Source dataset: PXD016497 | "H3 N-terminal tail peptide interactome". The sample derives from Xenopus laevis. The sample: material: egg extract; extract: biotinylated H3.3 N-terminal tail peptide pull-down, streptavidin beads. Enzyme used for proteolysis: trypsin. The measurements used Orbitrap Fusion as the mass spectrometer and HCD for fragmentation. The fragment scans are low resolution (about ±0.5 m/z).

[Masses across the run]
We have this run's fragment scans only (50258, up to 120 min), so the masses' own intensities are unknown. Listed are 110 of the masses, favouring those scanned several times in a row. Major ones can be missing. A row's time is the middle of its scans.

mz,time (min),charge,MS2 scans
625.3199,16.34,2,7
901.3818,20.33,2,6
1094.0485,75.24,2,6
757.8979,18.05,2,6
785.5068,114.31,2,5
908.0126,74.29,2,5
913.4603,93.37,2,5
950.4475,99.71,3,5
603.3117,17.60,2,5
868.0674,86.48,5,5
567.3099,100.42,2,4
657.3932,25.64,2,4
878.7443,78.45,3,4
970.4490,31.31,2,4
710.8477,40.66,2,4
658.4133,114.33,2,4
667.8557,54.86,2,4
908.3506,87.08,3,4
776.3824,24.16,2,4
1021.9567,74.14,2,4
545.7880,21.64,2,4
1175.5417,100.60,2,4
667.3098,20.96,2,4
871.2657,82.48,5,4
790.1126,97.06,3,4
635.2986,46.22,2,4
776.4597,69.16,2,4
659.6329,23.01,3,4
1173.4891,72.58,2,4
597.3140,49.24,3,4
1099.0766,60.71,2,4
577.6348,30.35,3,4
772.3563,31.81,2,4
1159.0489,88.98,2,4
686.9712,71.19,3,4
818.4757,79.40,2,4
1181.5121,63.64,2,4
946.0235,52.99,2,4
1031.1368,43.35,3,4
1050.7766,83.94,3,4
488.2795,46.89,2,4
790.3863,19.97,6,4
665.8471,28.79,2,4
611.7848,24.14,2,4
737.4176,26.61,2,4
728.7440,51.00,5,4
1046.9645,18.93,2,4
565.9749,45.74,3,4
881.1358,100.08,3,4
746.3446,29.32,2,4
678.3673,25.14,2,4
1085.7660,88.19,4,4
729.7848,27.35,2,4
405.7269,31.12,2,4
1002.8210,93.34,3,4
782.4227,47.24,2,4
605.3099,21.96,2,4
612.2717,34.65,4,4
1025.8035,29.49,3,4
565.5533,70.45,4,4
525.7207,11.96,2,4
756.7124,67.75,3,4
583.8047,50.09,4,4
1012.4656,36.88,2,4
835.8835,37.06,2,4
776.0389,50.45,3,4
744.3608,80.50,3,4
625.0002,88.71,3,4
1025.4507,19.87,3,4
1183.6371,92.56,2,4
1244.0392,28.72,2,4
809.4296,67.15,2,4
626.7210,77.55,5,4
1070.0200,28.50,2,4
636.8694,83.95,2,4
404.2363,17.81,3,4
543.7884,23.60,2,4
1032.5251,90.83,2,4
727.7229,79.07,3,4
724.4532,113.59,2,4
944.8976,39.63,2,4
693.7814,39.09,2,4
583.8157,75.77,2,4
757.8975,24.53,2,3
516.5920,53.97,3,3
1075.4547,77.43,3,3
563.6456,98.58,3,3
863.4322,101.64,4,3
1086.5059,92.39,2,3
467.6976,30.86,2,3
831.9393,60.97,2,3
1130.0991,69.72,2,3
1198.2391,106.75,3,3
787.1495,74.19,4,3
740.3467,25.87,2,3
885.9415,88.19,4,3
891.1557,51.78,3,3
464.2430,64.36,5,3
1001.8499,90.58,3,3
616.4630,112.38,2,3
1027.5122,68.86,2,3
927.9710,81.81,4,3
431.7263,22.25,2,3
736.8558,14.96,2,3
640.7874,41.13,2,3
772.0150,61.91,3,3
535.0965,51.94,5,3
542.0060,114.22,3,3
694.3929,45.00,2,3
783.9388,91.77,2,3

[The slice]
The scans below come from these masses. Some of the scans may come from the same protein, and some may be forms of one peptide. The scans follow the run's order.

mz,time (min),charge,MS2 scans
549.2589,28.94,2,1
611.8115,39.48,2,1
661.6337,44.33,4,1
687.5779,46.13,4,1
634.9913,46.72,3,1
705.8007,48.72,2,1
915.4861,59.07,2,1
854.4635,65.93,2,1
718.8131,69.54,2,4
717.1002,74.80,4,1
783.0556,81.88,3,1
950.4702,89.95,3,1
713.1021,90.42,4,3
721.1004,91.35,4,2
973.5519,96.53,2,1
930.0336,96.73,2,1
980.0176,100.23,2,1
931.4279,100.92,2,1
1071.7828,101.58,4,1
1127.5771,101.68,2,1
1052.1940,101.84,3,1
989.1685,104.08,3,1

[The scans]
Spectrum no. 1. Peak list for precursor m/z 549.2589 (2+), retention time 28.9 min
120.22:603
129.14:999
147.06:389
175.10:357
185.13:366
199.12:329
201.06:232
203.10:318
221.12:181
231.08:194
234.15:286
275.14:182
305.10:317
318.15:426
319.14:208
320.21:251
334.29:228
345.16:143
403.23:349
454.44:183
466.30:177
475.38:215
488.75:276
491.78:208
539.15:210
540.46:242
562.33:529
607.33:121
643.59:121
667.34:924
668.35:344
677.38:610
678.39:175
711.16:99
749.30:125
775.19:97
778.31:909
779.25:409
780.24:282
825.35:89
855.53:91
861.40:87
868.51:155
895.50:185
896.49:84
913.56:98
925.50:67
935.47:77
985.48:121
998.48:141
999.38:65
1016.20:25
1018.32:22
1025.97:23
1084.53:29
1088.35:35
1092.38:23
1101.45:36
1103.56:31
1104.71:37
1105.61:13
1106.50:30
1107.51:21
Best candidate: DGFTDSGIASK
Confidence: 0.99
Source protein: Ataxin-2 isoform X1 (atxn2.S, A0A8J0UAB1)
Assigned peaks: y1 +K 147.06, y2 +S 234.15, y3 +A 305.10, y5 +GI 475.38, y6 +S 562.33, y7 +D 677.38, y8 +T 778.31, y9 +F 925.50, y10++ +G 491.78, b3 +DGF 320.21, y1-H2O 129.14, y9-H2O++ 454.44, b4-H2O 403.23, b8-H2O 775.19, parent-H2O++ 540.46, imm F 120.22, y7 isotope 678.39, y8 isotope 779.25

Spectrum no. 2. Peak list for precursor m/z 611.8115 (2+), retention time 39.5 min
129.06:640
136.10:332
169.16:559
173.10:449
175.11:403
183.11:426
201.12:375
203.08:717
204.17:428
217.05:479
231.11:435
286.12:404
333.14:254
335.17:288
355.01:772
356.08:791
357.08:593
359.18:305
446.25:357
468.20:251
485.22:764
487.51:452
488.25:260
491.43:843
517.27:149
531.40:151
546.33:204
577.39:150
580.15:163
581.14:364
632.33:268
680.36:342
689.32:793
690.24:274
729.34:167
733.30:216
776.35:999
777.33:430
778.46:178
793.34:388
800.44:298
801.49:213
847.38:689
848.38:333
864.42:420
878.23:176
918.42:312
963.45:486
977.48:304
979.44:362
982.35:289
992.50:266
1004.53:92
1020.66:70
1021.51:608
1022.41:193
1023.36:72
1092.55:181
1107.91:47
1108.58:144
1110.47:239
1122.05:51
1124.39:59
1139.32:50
Best candidate: unknown

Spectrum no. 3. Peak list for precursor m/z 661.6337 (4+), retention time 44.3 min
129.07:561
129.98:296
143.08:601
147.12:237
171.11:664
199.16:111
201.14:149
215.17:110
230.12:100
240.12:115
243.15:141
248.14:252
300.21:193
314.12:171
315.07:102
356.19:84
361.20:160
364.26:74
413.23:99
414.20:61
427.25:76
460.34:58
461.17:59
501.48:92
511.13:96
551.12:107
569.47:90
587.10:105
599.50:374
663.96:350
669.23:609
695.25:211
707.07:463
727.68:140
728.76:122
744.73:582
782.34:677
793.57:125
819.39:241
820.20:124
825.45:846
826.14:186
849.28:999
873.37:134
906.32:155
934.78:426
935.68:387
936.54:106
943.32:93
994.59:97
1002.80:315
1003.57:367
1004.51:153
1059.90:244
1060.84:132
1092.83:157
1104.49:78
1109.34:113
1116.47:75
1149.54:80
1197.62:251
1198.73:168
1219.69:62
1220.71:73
Best candidate: VAELILHGQEVEKPVKDQAVVLTK
Confidence: 0.99
Source protein: protein NOXP20 isoform X1 (fam114a1.L, A0A1L8HTP8)
Assigned peaks: y1 +K 147.12, y2 +T 248.14, y3 +L 361.20, y4 +V 460.34, y8 873.37, y9++ +K 501.48, y10++ +V 551.12, y11 +P 1197.62, y11++ 599.50, y16++ 906.32, y17++ +G 934.78, y18++ +H 1002.80, y18+++ 669.23, y19++ +L 1059.90, y19+++ 707.07, y20++ +I 1116.47, y20+++ 744.73, y21+++ +L 782.34, y22+++ +E 825.45, b2 +VA 171.11, b3 +E 300.21, b4 +L 413.23, b20++ 1092.83, y1-H2O 129.07, y2-H2O 230.12, a2 143.08

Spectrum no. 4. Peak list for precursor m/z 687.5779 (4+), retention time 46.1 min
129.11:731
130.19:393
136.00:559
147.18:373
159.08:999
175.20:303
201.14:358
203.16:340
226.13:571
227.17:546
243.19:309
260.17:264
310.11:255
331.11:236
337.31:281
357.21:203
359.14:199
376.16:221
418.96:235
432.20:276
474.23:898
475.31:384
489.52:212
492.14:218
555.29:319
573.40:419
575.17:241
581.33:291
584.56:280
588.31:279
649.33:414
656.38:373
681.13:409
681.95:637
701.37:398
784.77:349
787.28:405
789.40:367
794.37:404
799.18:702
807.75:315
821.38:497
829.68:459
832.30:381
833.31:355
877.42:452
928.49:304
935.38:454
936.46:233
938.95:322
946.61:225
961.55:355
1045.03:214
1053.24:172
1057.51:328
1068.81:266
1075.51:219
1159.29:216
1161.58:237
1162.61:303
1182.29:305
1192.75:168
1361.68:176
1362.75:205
Best candidate: KKPFMLDEDGAEPQAEEMQVPETK
Confidence: 0.90
Source protein: Eukaryotic translation initiation factor 2 subunit 2 (eif2s2.L, Q6Q4H9)
Assigned peaks: y1 +K 147.18, y4 +PET 474.23, y5 +V 573.40, y6 +Q 701.37, y7 +M 832.30, y8 +E 961.55, b12 1361.68, b12++ 681.13, b15++ +PQA 829.68, y3-H2O 359.14, b3-NH3 337.31, y1-H2O or b2++ 129.11, b10++ or y10++ 581.33, y10 or b10 1161.58, y4 isotope 475.31

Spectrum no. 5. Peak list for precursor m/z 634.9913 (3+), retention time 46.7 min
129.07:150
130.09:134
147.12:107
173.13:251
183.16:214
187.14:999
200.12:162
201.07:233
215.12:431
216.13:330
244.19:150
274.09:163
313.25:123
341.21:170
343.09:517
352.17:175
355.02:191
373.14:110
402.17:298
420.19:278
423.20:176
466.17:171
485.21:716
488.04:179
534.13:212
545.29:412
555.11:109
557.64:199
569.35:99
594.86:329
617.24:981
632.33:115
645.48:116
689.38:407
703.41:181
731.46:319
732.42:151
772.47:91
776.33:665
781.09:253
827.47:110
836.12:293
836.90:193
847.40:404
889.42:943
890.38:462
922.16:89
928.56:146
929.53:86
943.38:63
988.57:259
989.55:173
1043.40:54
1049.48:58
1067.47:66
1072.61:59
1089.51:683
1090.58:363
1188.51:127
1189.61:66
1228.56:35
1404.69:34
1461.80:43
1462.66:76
Best candidate: DVQVGDTVTVGECRPLSK
Confidence: 0.99
Source protein: Small ribosomal subunit protein uS17 (rps11, P41115)
Assigned peaks: y1 +K 147.12, y6 703.41, y6++ 352.17, y8 +GE 889.42, y9 +V 988.57, y10 +T 1089.51, y10++ 545.29, y11 +V 1188.51, y11++ 594.86, y12++ +T 645.48, y13 +D 1404.69, y14 +G 1461.80, y14++ 731.46, y14+++ 488.04, y15++ +V 781.09, b2 +DV 215.12, b3 +Q 343.09, y1-H2O 129.07, y10-NH3 1072.61, a2 187.14, y8 isotope 890.38, y9 isotope 989.55, y10 isotope 1090.58, y11 isotope 1189.61

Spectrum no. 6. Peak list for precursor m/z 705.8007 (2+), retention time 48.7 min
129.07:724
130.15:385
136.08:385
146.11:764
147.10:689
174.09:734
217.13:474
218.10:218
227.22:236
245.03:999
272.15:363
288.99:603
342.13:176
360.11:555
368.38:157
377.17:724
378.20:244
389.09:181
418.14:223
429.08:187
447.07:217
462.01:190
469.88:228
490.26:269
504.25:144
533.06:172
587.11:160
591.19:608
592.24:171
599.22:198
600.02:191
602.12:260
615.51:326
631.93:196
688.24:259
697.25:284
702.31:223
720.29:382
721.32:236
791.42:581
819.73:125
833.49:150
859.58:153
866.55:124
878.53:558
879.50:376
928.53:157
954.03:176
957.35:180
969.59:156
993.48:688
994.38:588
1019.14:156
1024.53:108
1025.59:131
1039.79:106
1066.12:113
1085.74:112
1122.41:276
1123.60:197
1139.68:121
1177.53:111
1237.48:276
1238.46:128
Best candidate: (+42.01)-MDEDSAETITEK
Confidence: 0.99
Source protein: protein NOXP20 isoform X1 (fam114a1.L, A0A1L8HTP8)
Assigned peaks: y1 +K 147.10, y3 +TE 377.17, y4 +I 490.26, y5 +T 591.19, y6 +E 720.29, y7 +A 791.42, y8 +S 878.53, y9 +D 993.48, y10 +E 1122.41, y11 +D 1237.48, b1 +(+42.01)-M 174.09, b2 +D 288.99, b3 +E 418.14, b4 +D 533.06, y1-H2O 129.07, y6-H2O 702.31, b5-H2O 602.12, a1 146.11, y3 isotope 378.20, y5 isotope 592.24, y8 isotope 879.50, y10 isotope 1123.60, y11 isotope 1238.46

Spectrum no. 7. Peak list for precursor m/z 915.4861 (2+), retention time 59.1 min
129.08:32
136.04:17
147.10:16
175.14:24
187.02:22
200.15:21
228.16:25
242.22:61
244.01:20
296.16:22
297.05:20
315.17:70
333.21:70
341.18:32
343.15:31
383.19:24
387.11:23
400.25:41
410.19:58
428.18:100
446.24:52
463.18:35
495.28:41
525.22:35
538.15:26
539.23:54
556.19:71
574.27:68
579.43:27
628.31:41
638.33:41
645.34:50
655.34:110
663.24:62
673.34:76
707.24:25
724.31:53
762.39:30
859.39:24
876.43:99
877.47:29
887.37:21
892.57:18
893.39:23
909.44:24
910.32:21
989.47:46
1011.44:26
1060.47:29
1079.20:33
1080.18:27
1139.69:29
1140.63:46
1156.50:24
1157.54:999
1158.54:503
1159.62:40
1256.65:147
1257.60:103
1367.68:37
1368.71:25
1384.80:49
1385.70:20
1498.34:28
Best candidate: SSGTLQVPAINVNDSVTK
Confidence: 0.99
Source protein: Adenosylhomocysteinase A (ahcy-a, P51893) (or a close relative)
Assigned peaks: y6 663.24, y7 +V 762.39, y8 +N 876.43, y9 +I 989.47, y9++ 495.28, y10 +A 1060.47, y11 +P 1157.54, y11++ 579.43, y12 +V 1256.65, y13 +Q 1384.80, b2 +SS 175.14, b4 +GT 333.21, b5 +L 446.24, b6 +Q 574.27, b7 +V 673.34, y1-H2O 129.08, y8-NH3 859.39, y11-NH3 1140.63, y13-NH3 1367.68, b4-H2O 315.17, b5-H2O 428.18, b6-H2O 556.19, b7-H2O 655.34, y8 isotope 877.47, y11 isotope 1158.54, y12 isotope 1257.60, y13 isotope 1385.70

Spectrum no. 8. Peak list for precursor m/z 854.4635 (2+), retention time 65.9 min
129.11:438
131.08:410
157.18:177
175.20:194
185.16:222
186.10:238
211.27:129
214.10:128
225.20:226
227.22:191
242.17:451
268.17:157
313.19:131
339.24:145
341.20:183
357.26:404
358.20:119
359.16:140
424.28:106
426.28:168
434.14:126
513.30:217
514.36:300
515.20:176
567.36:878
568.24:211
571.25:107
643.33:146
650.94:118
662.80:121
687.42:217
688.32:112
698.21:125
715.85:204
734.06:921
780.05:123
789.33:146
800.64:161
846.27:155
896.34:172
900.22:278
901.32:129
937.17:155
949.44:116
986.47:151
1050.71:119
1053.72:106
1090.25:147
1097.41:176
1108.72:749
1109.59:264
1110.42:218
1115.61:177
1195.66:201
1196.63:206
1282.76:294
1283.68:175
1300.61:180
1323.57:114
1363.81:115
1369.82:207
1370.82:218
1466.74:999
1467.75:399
Best candidate: LQPSSSPDTLDPLPIK
Confidence: 0.99
Source protein: Ataxin-2 isoform X1 (atxn2.S, A0A8J0UAB1)
Assigned peaks: y3 +PIK 357.26, y5 +PL 567.36, y10 1108.72, y11 +S 1195.66, y12 +S 1282.76, y13 +S 1369.82, y14 +P 1466.74, y14++ 734.06, b2 +LQ 242.17, b3 +P 339.24, b4 +S 426.28, b5 +S 513.30, y1-H2O 129.11, b2-NH3 225.20, b9-NH3 896.34, a2 214.10, y3 isotope 358.20, y5 isotope 568.24, y10 isotope 1109.59, y12 isotope 1283.68, y13 isotope 1370.82, y14 isotope 1467.75

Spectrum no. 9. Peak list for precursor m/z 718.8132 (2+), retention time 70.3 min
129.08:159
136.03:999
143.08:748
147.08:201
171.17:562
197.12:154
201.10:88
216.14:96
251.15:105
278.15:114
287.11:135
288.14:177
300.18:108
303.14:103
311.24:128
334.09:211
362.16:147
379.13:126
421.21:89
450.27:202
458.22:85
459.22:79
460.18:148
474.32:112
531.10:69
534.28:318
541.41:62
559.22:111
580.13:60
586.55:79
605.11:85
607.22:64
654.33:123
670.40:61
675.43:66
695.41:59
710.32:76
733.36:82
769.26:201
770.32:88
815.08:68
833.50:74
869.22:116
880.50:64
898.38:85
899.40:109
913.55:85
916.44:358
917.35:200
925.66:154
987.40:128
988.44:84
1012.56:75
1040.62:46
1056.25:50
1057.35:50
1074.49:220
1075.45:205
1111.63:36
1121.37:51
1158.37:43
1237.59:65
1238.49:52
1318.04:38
Best candidate: no peptide assigned

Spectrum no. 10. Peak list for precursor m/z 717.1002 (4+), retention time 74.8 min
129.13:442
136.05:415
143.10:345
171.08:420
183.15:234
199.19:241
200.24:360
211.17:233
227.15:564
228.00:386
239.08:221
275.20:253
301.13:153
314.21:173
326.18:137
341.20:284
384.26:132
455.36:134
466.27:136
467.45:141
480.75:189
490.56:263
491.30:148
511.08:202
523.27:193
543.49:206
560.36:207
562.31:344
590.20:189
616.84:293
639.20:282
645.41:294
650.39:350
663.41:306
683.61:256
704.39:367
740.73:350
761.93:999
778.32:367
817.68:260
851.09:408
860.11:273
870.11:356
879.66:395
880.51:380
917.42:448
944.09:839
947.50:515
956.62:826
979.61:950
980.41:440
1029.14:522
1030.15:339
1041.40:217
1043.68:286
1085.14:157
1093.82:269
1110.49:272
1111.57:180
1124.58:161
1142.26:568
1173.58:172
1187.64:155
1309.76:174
Best candidate: GLVQANPEVAM(+15.99)DCIVHMTQHITSAQR
Confidence: 0.70
Alternatives: GLVQANPEVAMDCIVHM(+15.99)TQHITSAQR (0.15)
Source protein: acetyl-CoA carboxylase (LOC108715603, A0A1L8HZX3)
Assigned peaks (first sequence): y5 562.31, y9 1041.40, y11 +HM 1309.76, y16++ 944.09, y18++ +VA 1029.14, y19++ +E 1093.82, y20++ +P 1142.26, b2 +GL 171.08, a2 143.10, b10 or y17++ 979.61

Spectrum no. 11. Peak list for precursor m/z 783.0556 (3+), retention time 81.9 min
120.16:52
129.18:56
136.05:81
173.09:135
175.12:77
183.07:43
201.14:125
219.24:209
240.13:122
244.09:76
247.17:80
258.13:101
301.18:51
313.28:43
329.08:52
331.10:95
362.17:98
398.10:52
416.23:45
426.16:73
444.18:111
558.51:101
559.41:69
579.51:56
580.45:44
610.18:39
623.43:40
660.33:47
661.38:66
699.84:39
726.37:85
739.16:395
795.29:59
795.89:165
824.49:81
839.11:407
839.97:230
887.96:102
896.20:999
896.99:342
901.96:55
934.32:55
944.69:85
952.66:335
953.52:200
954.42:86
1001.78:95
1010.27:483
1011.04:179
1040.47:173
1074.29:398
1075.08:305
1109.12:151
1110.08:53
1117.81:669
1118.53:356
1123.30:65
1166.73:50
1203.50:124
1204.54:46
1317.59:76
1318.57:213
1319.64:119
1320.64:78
Best candidate: ISGADINSICQEAGMLAVRENR
Confidence: 0.99
Source protein: 26S proteasome regulatory subunit 6B (psmc4.L, Q6PAD3)
Assigned peaks: y1 +R 175.12, y11++ 623.43, y13++ +CQ 739.16, y14++ +I 795.89, y15++ +S 839.11, y16++ +N 896.20, y17++ +I 952.66, y18++ +D 1010.27, y20++ +GA 1074.29, y21++ +S 1117.81, b2 +IS 201.14, b3 +G 258.13, b4 +A 329.08, b5 +D 444.18, y6-H2O 726.37, b2-H2O 183.07, b3-H2O 240.13, b5-H2O 426.16, a2 173.09, a4 301.18

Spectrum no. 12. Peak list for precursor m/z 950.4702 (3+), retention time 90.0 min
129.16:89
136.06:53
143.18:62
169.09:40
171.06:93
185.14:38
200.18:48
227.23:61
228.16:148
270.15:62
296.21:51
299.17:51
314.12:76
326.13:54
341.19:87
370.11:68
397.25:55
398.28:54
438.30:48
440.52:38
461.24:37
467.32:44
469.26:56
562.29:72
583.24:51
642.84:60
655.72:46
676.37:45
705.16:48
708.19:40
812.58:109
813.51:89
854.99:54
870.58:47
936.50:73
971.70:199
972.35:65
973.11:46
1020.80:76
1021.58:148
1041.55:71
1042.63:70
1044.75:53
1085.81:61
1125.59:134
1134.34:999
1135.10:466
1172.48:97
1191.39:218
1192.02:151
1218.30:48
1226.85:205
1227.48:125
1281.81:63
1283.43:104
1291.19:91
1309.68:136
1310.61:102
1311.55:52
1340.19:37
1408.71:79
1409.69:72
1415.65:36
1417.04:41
Best candidate: GLVQANPEVAMDCIVHMTQHITSAQR
Confidence: 0.99
Source protein: acetyl-CoA carboxylase (LOC108715603, A0A1L8HZX3)
Assigned peaks: y4 461.24, y5 +T 562.29, y7 +HI 812.58, y9 +TQ 1041.55, y10 +M 1172.48, y11 +H 1309.68, y12 +V 1408.71, y15++ +DCI 870.58, y17++ +AM 971.70, y19++ +EV 1085.81, y20++ +P 1134.34, y21++ +N 1191.39, y22++ +A 1226.85, y24++ +VQ 1340.19, b2 +GL 171.06, b3 +V 270.15, b5 +QA 469.26, b6 +N 583.24, a2 143.18, y12 isotope 1409.69

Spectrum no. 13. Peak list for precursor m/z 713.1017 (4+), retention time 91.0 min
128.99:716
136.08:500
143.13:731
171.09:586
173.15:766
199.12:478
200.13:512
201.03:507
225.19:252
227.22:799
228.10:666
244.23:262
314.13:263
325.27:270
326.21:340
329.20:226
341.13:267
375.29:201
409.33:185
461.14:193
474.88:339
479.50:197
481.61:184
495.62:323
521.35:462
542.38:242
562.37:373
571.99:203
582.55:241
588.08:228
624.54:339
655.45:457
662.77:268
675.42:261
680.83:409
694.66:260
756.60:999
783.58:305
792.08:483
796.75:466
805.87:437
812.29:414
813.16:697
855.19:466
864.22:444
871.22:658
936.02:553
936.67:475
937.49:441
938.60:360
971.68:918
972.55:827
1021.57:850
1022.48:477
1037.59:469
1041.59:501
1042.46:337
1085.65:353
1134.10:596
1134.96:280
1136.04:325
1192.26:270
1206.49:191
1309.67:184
The same neutral mass as scan 12, in a different charge state. Shared peaks include that scan's y4, y5, y7, y9, y11, y17++, y19++ and y20++.
Best candidate: GLVQANPEVAMDCIVHMTQHITSAQR
Confidence: 0.99
Source protein: acetyl-CoA carboxylase (LOC108715603, A0A1L8HZX3)
Assigned peaks: y4 461.14, y5 +T 562.37, y6 +I 675.42, y7 +H 812.29, y9 +TQ 1041.59, y11 +HM 1309.67, y14++ +CIV 813.16, y14+++ 542.38, y16++ +MD 936.02, y16+++ 624.54, y17++ +A 971.68, y19++ +EV 1085.65, y20++ +P 1134.10, y20+++ 756.60, b2 +GL 171.09, a2 143.13, y9 isotope 1042.46

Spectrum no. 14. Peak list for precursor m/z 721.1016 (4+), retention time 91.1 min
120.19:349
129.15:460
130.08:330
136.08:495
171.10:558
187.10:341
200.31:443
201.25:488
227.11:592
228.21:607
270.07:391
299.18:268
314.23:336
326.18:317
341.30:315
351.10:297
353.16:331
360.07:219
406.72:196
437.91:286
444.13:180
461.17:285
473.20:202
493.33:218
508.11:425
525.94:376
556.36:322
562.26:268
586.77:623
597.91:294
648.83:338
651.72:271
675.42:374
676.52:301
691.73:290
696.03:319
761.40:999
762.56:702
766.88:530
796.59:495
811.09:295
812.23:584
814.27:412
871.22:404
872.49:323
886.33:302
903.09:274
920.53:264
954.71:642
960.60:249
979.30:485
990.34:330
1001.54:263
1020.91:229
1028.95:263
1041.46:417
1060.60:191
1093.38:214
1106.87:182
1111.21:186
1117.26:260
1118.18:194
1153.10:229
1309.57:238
Compared with scan 12, the neutral mass is about 31.99 Da heavier. Recurring here: scan 12's b2, b3, y4, y5, y7, y9 and y11.
Best candidate: GLVQANP(+15.99)EVAM(+15.99)DCIVHMTQHITSAQR
Confidence: 0.70
Alternatives: another sequence or form (0.30)
Source protein: acetyl-CoA carboxylase (LOC108715603, A0A1L8HZX3), if the peptide is right
Assigned peaks: y4 461.17, y5 +T 562.26, y6 +I 675.42, y7 +H 812.23, y7++ 406.72, y9 +TQ 1041.46, y10++ +M 586.77, y11 +H 1309.57, y13++ +IV 761.40, y13+++ 508.11, y17++ 979.30, y18++ +V 1028.95, y19++ +E 1093.38, b2 +GL 171.10, b3 +V 270.07, b25+++ 903.09, y4-NH3 444.13

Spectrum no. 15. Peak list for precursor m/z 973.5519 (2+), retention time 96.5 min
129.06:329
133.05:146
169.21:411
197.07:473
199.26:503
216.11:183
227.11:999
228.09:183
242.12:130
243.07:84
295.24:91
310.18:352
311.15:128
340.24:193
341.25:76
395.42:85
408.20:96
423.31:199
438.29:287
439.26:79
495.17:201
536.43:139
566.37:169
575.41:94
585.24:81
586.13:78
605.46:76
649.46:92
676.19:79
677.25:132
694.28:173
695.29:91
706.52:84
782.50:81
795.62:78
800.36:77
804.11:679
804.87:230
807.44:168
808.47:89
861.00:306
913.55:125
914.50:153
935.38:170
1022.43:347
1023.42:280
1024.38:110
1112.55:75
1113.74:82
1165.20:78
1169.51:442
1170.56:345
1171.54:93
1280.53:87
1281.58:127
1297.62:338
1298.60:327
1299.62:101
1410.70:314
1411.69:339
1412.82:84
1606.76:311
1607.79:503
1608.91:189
Best candidate: LLLPVLQFSQIQASSSKS
Confidence: 0.99
Source protein: protein NOXP20 isoform X1 (fam114a1.L, A0A1L8HTP8)
Assigned peaks: y4 408.20, y5 +S 495.17, y6 +A 566.37, y7 +Q 694.28, y8 +I 807.44, y9 +Q 935.38, y10 +S 1022.43, y11 +F 1169.51, y11++ 585.24, y12 +Q 1297.62, y13 +L 1410.70, y15 +PV 1606.76, y15++ 804.11, b2 +LL 227.11, b3 +L 340.24, b5 +PV 536.43, y2-H2O 216.11, y7-H2O 676.19, y7-NH3 677.25, y12-NH3 1280.53, b15-H2O 1607.79, a2 199.26, b6 or y12++ 649.46, y7 isotope 695.29, y8 isotope 808.47, y10 isotope 1023.42, y11 isotope 1170.56, y12 isotope 1298.60, y13 isotope 1411.69, b15-H2O isotope 1608.91

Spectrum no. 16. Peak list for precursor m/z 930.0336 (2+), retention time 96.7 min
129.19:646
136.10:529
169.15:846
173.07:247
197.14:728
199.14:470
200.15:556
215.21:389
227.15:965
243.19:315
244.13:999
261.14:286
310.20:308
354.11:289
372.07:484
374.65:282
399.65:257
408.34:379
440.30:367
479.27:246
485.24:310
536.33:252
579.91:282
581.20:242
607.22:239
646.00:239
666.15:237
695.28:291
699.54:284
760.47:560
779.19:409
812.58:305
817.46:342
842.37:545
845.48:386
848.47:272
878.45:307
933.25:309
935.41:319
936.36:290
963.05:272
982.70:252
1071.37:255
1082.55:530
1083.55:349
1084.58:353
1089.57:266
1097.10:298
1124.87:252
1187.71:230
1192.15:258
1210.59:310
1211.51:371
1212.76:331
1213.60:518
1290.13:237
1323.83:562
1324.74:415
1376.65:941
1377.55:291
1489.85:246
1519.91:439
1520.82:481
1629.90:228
Against scan 15, this peptide measures about 87.04 Da lighter. Shared peaks include scan 15's b2 and b5. Shifted by that mass: that scan's y5 to 408.34 (y4 here), y6 to 479.27 (y5 here), y7 to 607.22 (y6 here), y9 to 848.47 (y8 here), y10 to 935.41 (y9 here).
Best candidate: LLLPVLQFSQIQASSSK
Confidence: 0.99
Source protein: protein NOXP20 isoform X1 (fam114a1.L, A0A1L8HTP8)
Assigned peaks: y4 408.34, y5 +A 479.27, y6 +Q 607.22, y8 +QI 848.47, y9 +S 935.41, y10 +F 1082.55, y11 +Q 1210.59, y12 +L 1323.83, y14 +PV 1519.91, b2 +LL 227.15, b5 +LPV 536.33, y1-H2O 129.19, a2 199.14, y14++ or b7-NH3 760.47, y10 isotope 1083.55, y12 isotope 1324.74

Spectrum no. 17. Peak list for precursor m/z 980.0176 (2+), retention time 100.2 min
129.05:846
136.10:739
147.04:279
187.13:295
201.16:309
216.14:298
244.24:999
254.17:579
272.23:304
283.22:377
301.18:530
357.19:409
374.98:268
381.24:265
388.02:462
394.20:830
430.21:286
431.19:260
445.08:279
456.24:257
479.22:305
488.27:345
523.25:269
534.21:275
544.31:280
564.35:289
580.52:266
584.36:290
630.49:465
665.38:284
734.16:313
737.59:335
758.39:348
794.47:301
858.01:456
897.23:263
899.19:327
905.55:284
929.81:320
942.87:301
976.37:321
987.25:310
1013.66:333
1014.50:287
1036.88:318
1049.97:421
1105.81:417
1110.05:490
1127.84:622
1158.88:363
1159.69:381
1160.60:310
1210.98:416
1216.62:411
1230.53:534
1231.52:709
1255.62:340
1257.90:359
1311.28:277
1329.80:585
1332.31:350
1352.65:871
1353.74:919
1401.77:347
Best candidate: ASLGETAVACDFGPLAVLPK
Confidence: 0.99
Source protein: Nucleoporin 88kDa L homeolog (nup88.L, Q4KLQ6)
Assigned peaks: y1 +K 147.04, y3 +LP 357.19, y4 +V 456.24, y7 +PLA 737.59, y8 +G 794.47, y11 +CDF 1159.69, y11++ 580.52, y12 +A 1230.53, y13 +V 1329.80, y13++ 665.38, b3 +ASL 272.23, b7 630.49, b3-H2O 254.17, a5 430.21, y2 or a3 244.24, y11 isotope 1160.60

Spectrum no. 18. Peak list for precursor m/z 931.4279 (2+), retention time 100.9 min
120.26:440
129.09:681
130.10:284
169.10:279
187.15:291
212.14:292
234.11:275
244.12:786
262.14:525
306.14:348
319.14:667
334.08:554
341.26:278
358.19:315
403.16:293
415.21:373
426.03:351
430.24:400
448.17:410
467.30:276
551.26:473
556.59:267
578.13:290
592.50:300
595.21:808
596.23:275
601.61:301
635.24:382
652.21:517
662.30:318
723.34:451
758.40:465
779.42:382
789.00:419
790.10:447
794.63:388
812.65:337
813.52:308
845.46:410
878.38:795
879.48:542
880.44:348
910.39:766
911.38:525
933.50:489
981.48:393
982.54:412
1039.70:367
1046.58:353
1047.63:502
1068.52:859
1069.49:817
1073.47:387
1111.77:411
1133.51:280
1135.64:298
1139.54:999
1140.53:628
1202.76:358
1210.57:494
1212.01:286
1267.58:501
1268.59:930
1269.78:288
Best candidate: (+42.01)-SGFNFGAASAGGFSFGNPK
Confidence: 0.99
Source protein: Nuclear pore glycoprotein p62 (nup62.L, A0A8J1LET0)
Assigned peaks: y2 +PK 244.12, y3 +N 358.19, y4 +G 415.21, y9 910.39, y10 +A 981.48, y11 +S 1068.52, y12 +A 1139.54, y13 +A 1210.57, y14 +G 1267.58, b2 +(+42.01)-SG 187.15, b3 +F 334.08, b4 +N 448.17, b5 +F 595.21, b6 +G 652.21, b7 +A 723.34, y1-H2O 129.09, b2-H2O 169.10, b5-NH3 578.13, b6-NH3 635.24, a3 306.14, b5 isotope 596.23, y9 isotope 911.38, y12 isotope 1140.53

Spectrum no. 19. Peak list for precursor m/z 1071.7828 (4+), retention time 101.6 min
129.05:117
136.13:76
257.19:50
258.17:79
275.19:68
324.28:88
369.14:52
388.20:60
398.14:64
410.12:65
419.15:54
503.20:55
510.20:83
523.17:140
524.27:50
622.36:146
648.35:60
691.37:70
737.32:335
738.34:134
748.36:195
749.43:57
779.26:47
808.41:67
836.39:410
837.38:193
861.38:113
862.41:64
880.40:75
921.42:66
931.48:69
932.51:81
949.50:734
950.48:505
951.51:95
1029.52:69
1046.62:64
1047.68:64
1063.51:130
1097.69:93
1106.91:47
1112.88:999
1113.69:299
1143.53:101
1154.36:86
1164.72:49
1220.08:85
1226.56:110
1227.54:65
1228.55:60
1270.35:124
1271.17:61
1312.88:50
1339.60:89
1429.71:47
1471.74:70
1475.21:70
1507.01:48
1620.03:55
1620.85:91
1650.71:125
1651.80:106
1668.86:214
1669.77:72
Best candidate: HSNALVDVLPPEADSSITMLTADQKPDVLYSDIGGMDIQK
Confidence: 0.99
Source protein: 26S proteasome regulatory subunit 6B (psmc4.L, Q6PAD3)
Assigned peaks: y2 +QK 275.19, y3 +I 388.20, y4 +D 503.20, y6 +GM 691.37, y7 +G 748.36, y8 +I 861.38, y10 +SD 1063.51, y11 +Y 1226.56, y12 +L 1339.60, y15 +PDV 1650.71, y20++ 1097.69, y21++ +L 1154.36, y22++ +M 1220.08, y23++ +T 1270.35, y30++ 1620.03, y31+++ +P 1112.88, b4 410.12, b5 +L 523.17, b6 +V 622.36, b7 +D 737.32, b7++ 369.14, b8 +V 836.39, b9 +L 949.50, b10 +P 1046.62, b11 +P 1143.53, y1-H2O 129.05, y2-H2O 257.19, y2-NH3 258.17, b9-H2O 931.48, b9-NH3 932.51, b10-NH3 1029.52, a8 808.41, imm Y 136.13, b5 isotope 524.27, b7 isotope 738.34, y7 isotope 749.43, b8 isotope 837.38, y8 isotope 862.41, b9 isotope 950.48, y11 isotope 1227.54, y15 isotope 1651.80

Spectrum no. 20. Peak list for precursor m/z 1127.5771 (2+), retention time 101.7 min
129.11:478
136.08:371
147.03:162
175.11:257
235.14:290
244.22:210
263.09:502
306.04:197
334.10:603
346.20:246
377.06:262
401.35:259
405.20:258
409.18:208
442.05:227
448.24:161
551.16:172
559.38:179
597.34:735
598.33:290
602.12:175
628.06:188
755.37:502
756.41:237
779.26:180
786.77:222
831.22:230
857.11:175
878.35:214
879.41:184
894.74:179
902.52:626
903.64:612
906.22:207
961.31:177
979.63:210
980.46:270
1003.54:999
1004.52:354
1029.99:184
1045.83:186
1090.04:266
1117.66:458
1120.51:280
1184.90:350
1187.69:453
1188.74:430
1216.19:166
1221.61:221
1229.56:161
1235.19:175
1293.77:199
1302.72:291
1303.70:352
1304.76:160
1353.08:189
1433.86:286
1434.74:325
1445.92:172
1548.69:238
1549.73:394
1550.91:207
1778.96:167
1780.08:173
Best candidate: VYAAATEDMDALTFGTPVLLR
Confidence: 0.99
Source protein: Flap endonuclease 1-A (fen1-a, P70040) (or a close relative)
Assigned peaks: y1 +R 175.11, y3 +LL 401.35, y5 +PV 597.34, y7 +GT 755.37, y8 +F 902.52, y9 +T 1003.54, y11 +AL 1187.69, y12 +D 1302.72, y13 +M 1433.86, y14 +D 1548.69, y16 +TE 1778.96, b2 +VY 263.09, b3 +A 334.10, b4 +A 405.20, b11-H2O 1120.51, a2 235.14, a3 306.04, a5 448.24, imm Y 136.08, y5 isotope 598.33, y7 isotope 756.41, y9 isotope 1004.52, y16 isotope 1780.08

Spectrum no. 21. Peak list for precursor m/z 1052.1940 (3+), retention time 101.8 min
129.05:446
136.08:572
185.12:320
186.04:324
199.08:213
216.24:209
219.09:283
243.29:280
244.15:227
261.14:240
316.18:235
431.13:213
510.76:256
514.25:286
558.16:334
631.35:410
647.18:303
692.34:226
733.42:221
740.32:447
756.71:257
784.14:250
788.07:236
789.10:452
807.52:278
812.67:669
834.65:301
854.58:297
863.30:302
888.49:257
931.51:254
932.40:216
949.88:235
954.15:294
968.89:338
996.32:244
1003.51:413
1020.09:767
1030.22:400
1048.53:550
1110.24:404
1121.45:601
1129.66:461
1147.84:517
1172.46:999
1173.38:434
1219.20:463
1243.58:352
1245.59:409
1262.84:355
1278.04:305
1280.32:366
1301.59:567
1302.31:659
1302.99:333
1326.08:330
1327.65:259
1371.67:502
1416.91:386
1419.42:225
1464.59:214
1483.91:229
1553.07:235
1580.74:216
Best candidate: RTLSSSTQASIEIDSLYEGIDFYTSITR as its M+1 isotope
Confidence: 0.60
Alternatives: RTLSSSTQASIEIDSLYEGIDFYTSLTR as its M+1 isotope (0.30)
Source protein: Heat shock 70 kDa protein (hspa8.L, Q7ZTK6)
Assigned peaks (first sequence): y6 740.32, y10 1172.46, y11 +E 1301.59, y12 +Y 1464.59, b3++ +RTL 186.04, b7 733.42, b8++ +Q 431.13, b10++ +AS 510.76, b12++ +IE 631.35, b15++ +IDS 789.10, b19++ 1020.09, b12-H2O 1243.58, a1 129.05, imm Y 136.08, y10 isotope 1173.38

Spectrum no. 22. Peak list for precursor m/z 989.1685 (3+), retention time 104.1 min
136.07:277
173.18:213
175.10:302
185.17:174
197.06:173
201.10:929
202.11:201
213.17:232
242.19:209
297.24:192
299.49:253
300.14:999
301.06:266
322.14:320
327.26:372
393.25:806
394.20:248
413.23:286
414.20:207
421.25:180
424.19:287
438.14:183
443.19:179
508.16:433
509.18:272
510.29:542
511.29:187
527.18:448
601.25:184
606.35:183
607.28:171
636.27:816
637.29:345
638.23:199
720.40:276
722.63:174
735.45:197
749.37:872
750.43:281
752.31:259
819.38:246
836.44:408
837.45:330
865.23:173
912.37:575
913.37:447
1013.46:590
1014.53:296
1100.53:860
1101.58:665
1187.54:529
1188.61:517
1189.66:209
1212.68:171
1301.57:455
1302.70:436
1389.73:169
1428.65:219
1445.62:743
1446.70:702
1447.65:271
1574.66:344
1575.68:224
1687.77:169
Best candidate: AEVLNPLVNSIQLEGSNSSTYIQDAFR
Confidence: 0.99
Source protein: protein NOXP20 isoform X1 (fam114a1.L, A0A1L8HTP8)
Assigned peaks: y1 +R 175.10, y2 +F 322.14, y3 +A 393.25, y3++ 197.06, y4 +D 508.16, y5 +Q 636.27, y6 +I 749.37, y7 +Y 912.37, y8 +T 1013.46, y9 +S 1100.53, y10 +S 1187.54, y11 +N 1301.57, y13 +GS 1445.62, y14 +E 1574.66, y15 +L 1687.77, b2 +AE 201.10, b3 +V 300.14, b4 +L 413.23, b5 +N 527.18, b8 +PLV 836.44, b6-H2O 606.35, b7-NH3 720.40, b8-NH3 819.38, imm Y 136.07, y3 isotope 394.20, y5 isotope 637.29, y6 isotope 750.43, y8 isotope 1014.53, y9 isotope 1101.58, y11 isotope 1302.70, y13 isotope 1446.70, y14 isotope 1575.68

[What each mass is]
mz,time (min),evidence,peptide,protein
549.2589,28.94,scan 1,DGFTDSGIASK,atxn2.S
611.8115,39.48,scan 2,not assigned,-
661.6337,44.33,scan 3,VAELILHGQEVEKPVKDQAVVLTK,fam114a1.L
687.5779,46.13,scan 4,KKPFMLDEDGAEPQAEEMQVPETK,eif2s2.L
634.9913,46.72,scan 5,DVQVGDTVTVGECRPLSK,rps11
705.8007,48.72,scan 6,(+42.01)-MDEDSAETITEK,fam114a1.L
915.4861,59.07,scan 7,SSGTLQVPAINVNDSVTK,ahcy-a (or a close relative)
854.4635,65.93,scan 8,LQPSSSPDTLDPLPIK,atxn2.S
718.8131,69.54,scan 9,not assigned,-
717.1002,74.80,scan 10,GLVQANPEVAM(+15.99)DCIVHMTQHITSAQR (site uncertain),acetyl-CoA carboxylase (A0A1L8HZX3)
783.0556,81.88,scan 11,ISGADINSICQEAGMLAVRENR,psmc4.L
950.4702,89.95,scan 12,GLVQANPEVAMDCIVHMTQHITSAQR,acetyl-CoA carboxylase (A0A1L8HZX3)
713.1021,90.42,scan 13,GLVQANPEVAMDCIVHMTQHITSAQR,acetyl-CoA carboxylase (A0A1L8HZX3)
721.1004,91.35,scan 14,GLVQANP(+15.99)EVAM(+15.99)DCIVHMTQHITSAQR (uncertain),"acetyl-CoA carboxylase (A0A1L8HZX3), if the peptide is right"
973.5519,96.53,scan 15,LLLPVLQFSQIQASSSKS,fam114a1.L
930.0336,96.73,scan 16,LLLPVLQFSQIQASSSK,fam114a1.L
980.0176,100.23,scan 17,ASLGETAVACDFGPLAVLPK,nup88.L
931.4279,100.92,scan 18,(+42.01)-SGFNFGAASAGGFSFGNPK,nup62.L
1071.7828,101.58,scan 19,HSNALVDVLPPEADSSITMLTADQKPDVLYSDIGGMDIQK,psmc4.L
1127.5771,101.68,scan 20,VYAAATEDMDALTFGTPVLLR,fen1-a (or a close relative)
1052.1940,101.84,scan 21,RTLSSSTQASIEIDSLYEGIDFYTSITR as its M+1 isotope (I or L uncertain),hspa8.L
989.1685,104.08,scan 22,AEVLNPLVNSIQLEGSNSSTYIQDAFR,fam114a1.L

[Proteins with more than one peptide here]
- Scans 1 and 8: 2 peptides of Ataxin-2 isoform X1 (atxn2.S, A0A8J0UAB1). These scans cover residues 139-149 and 597-612 of its 1085 residues.
- Scans 3, 6, 15, 16 and 22: 5 peptides of protein NOXP20 isoform X1 (fam114a1.L, A0A1L8HTP8). These scans cover residues 1-12, 428-451 and 480-524 of its 524 residues.
- Scans 11 and 19: 2 peptides of 26S proteasome regulatory subunit 6B (psmc4.L, Q6PAD3). These scans cover residues 137-176 and 372-393 of its 420 residues.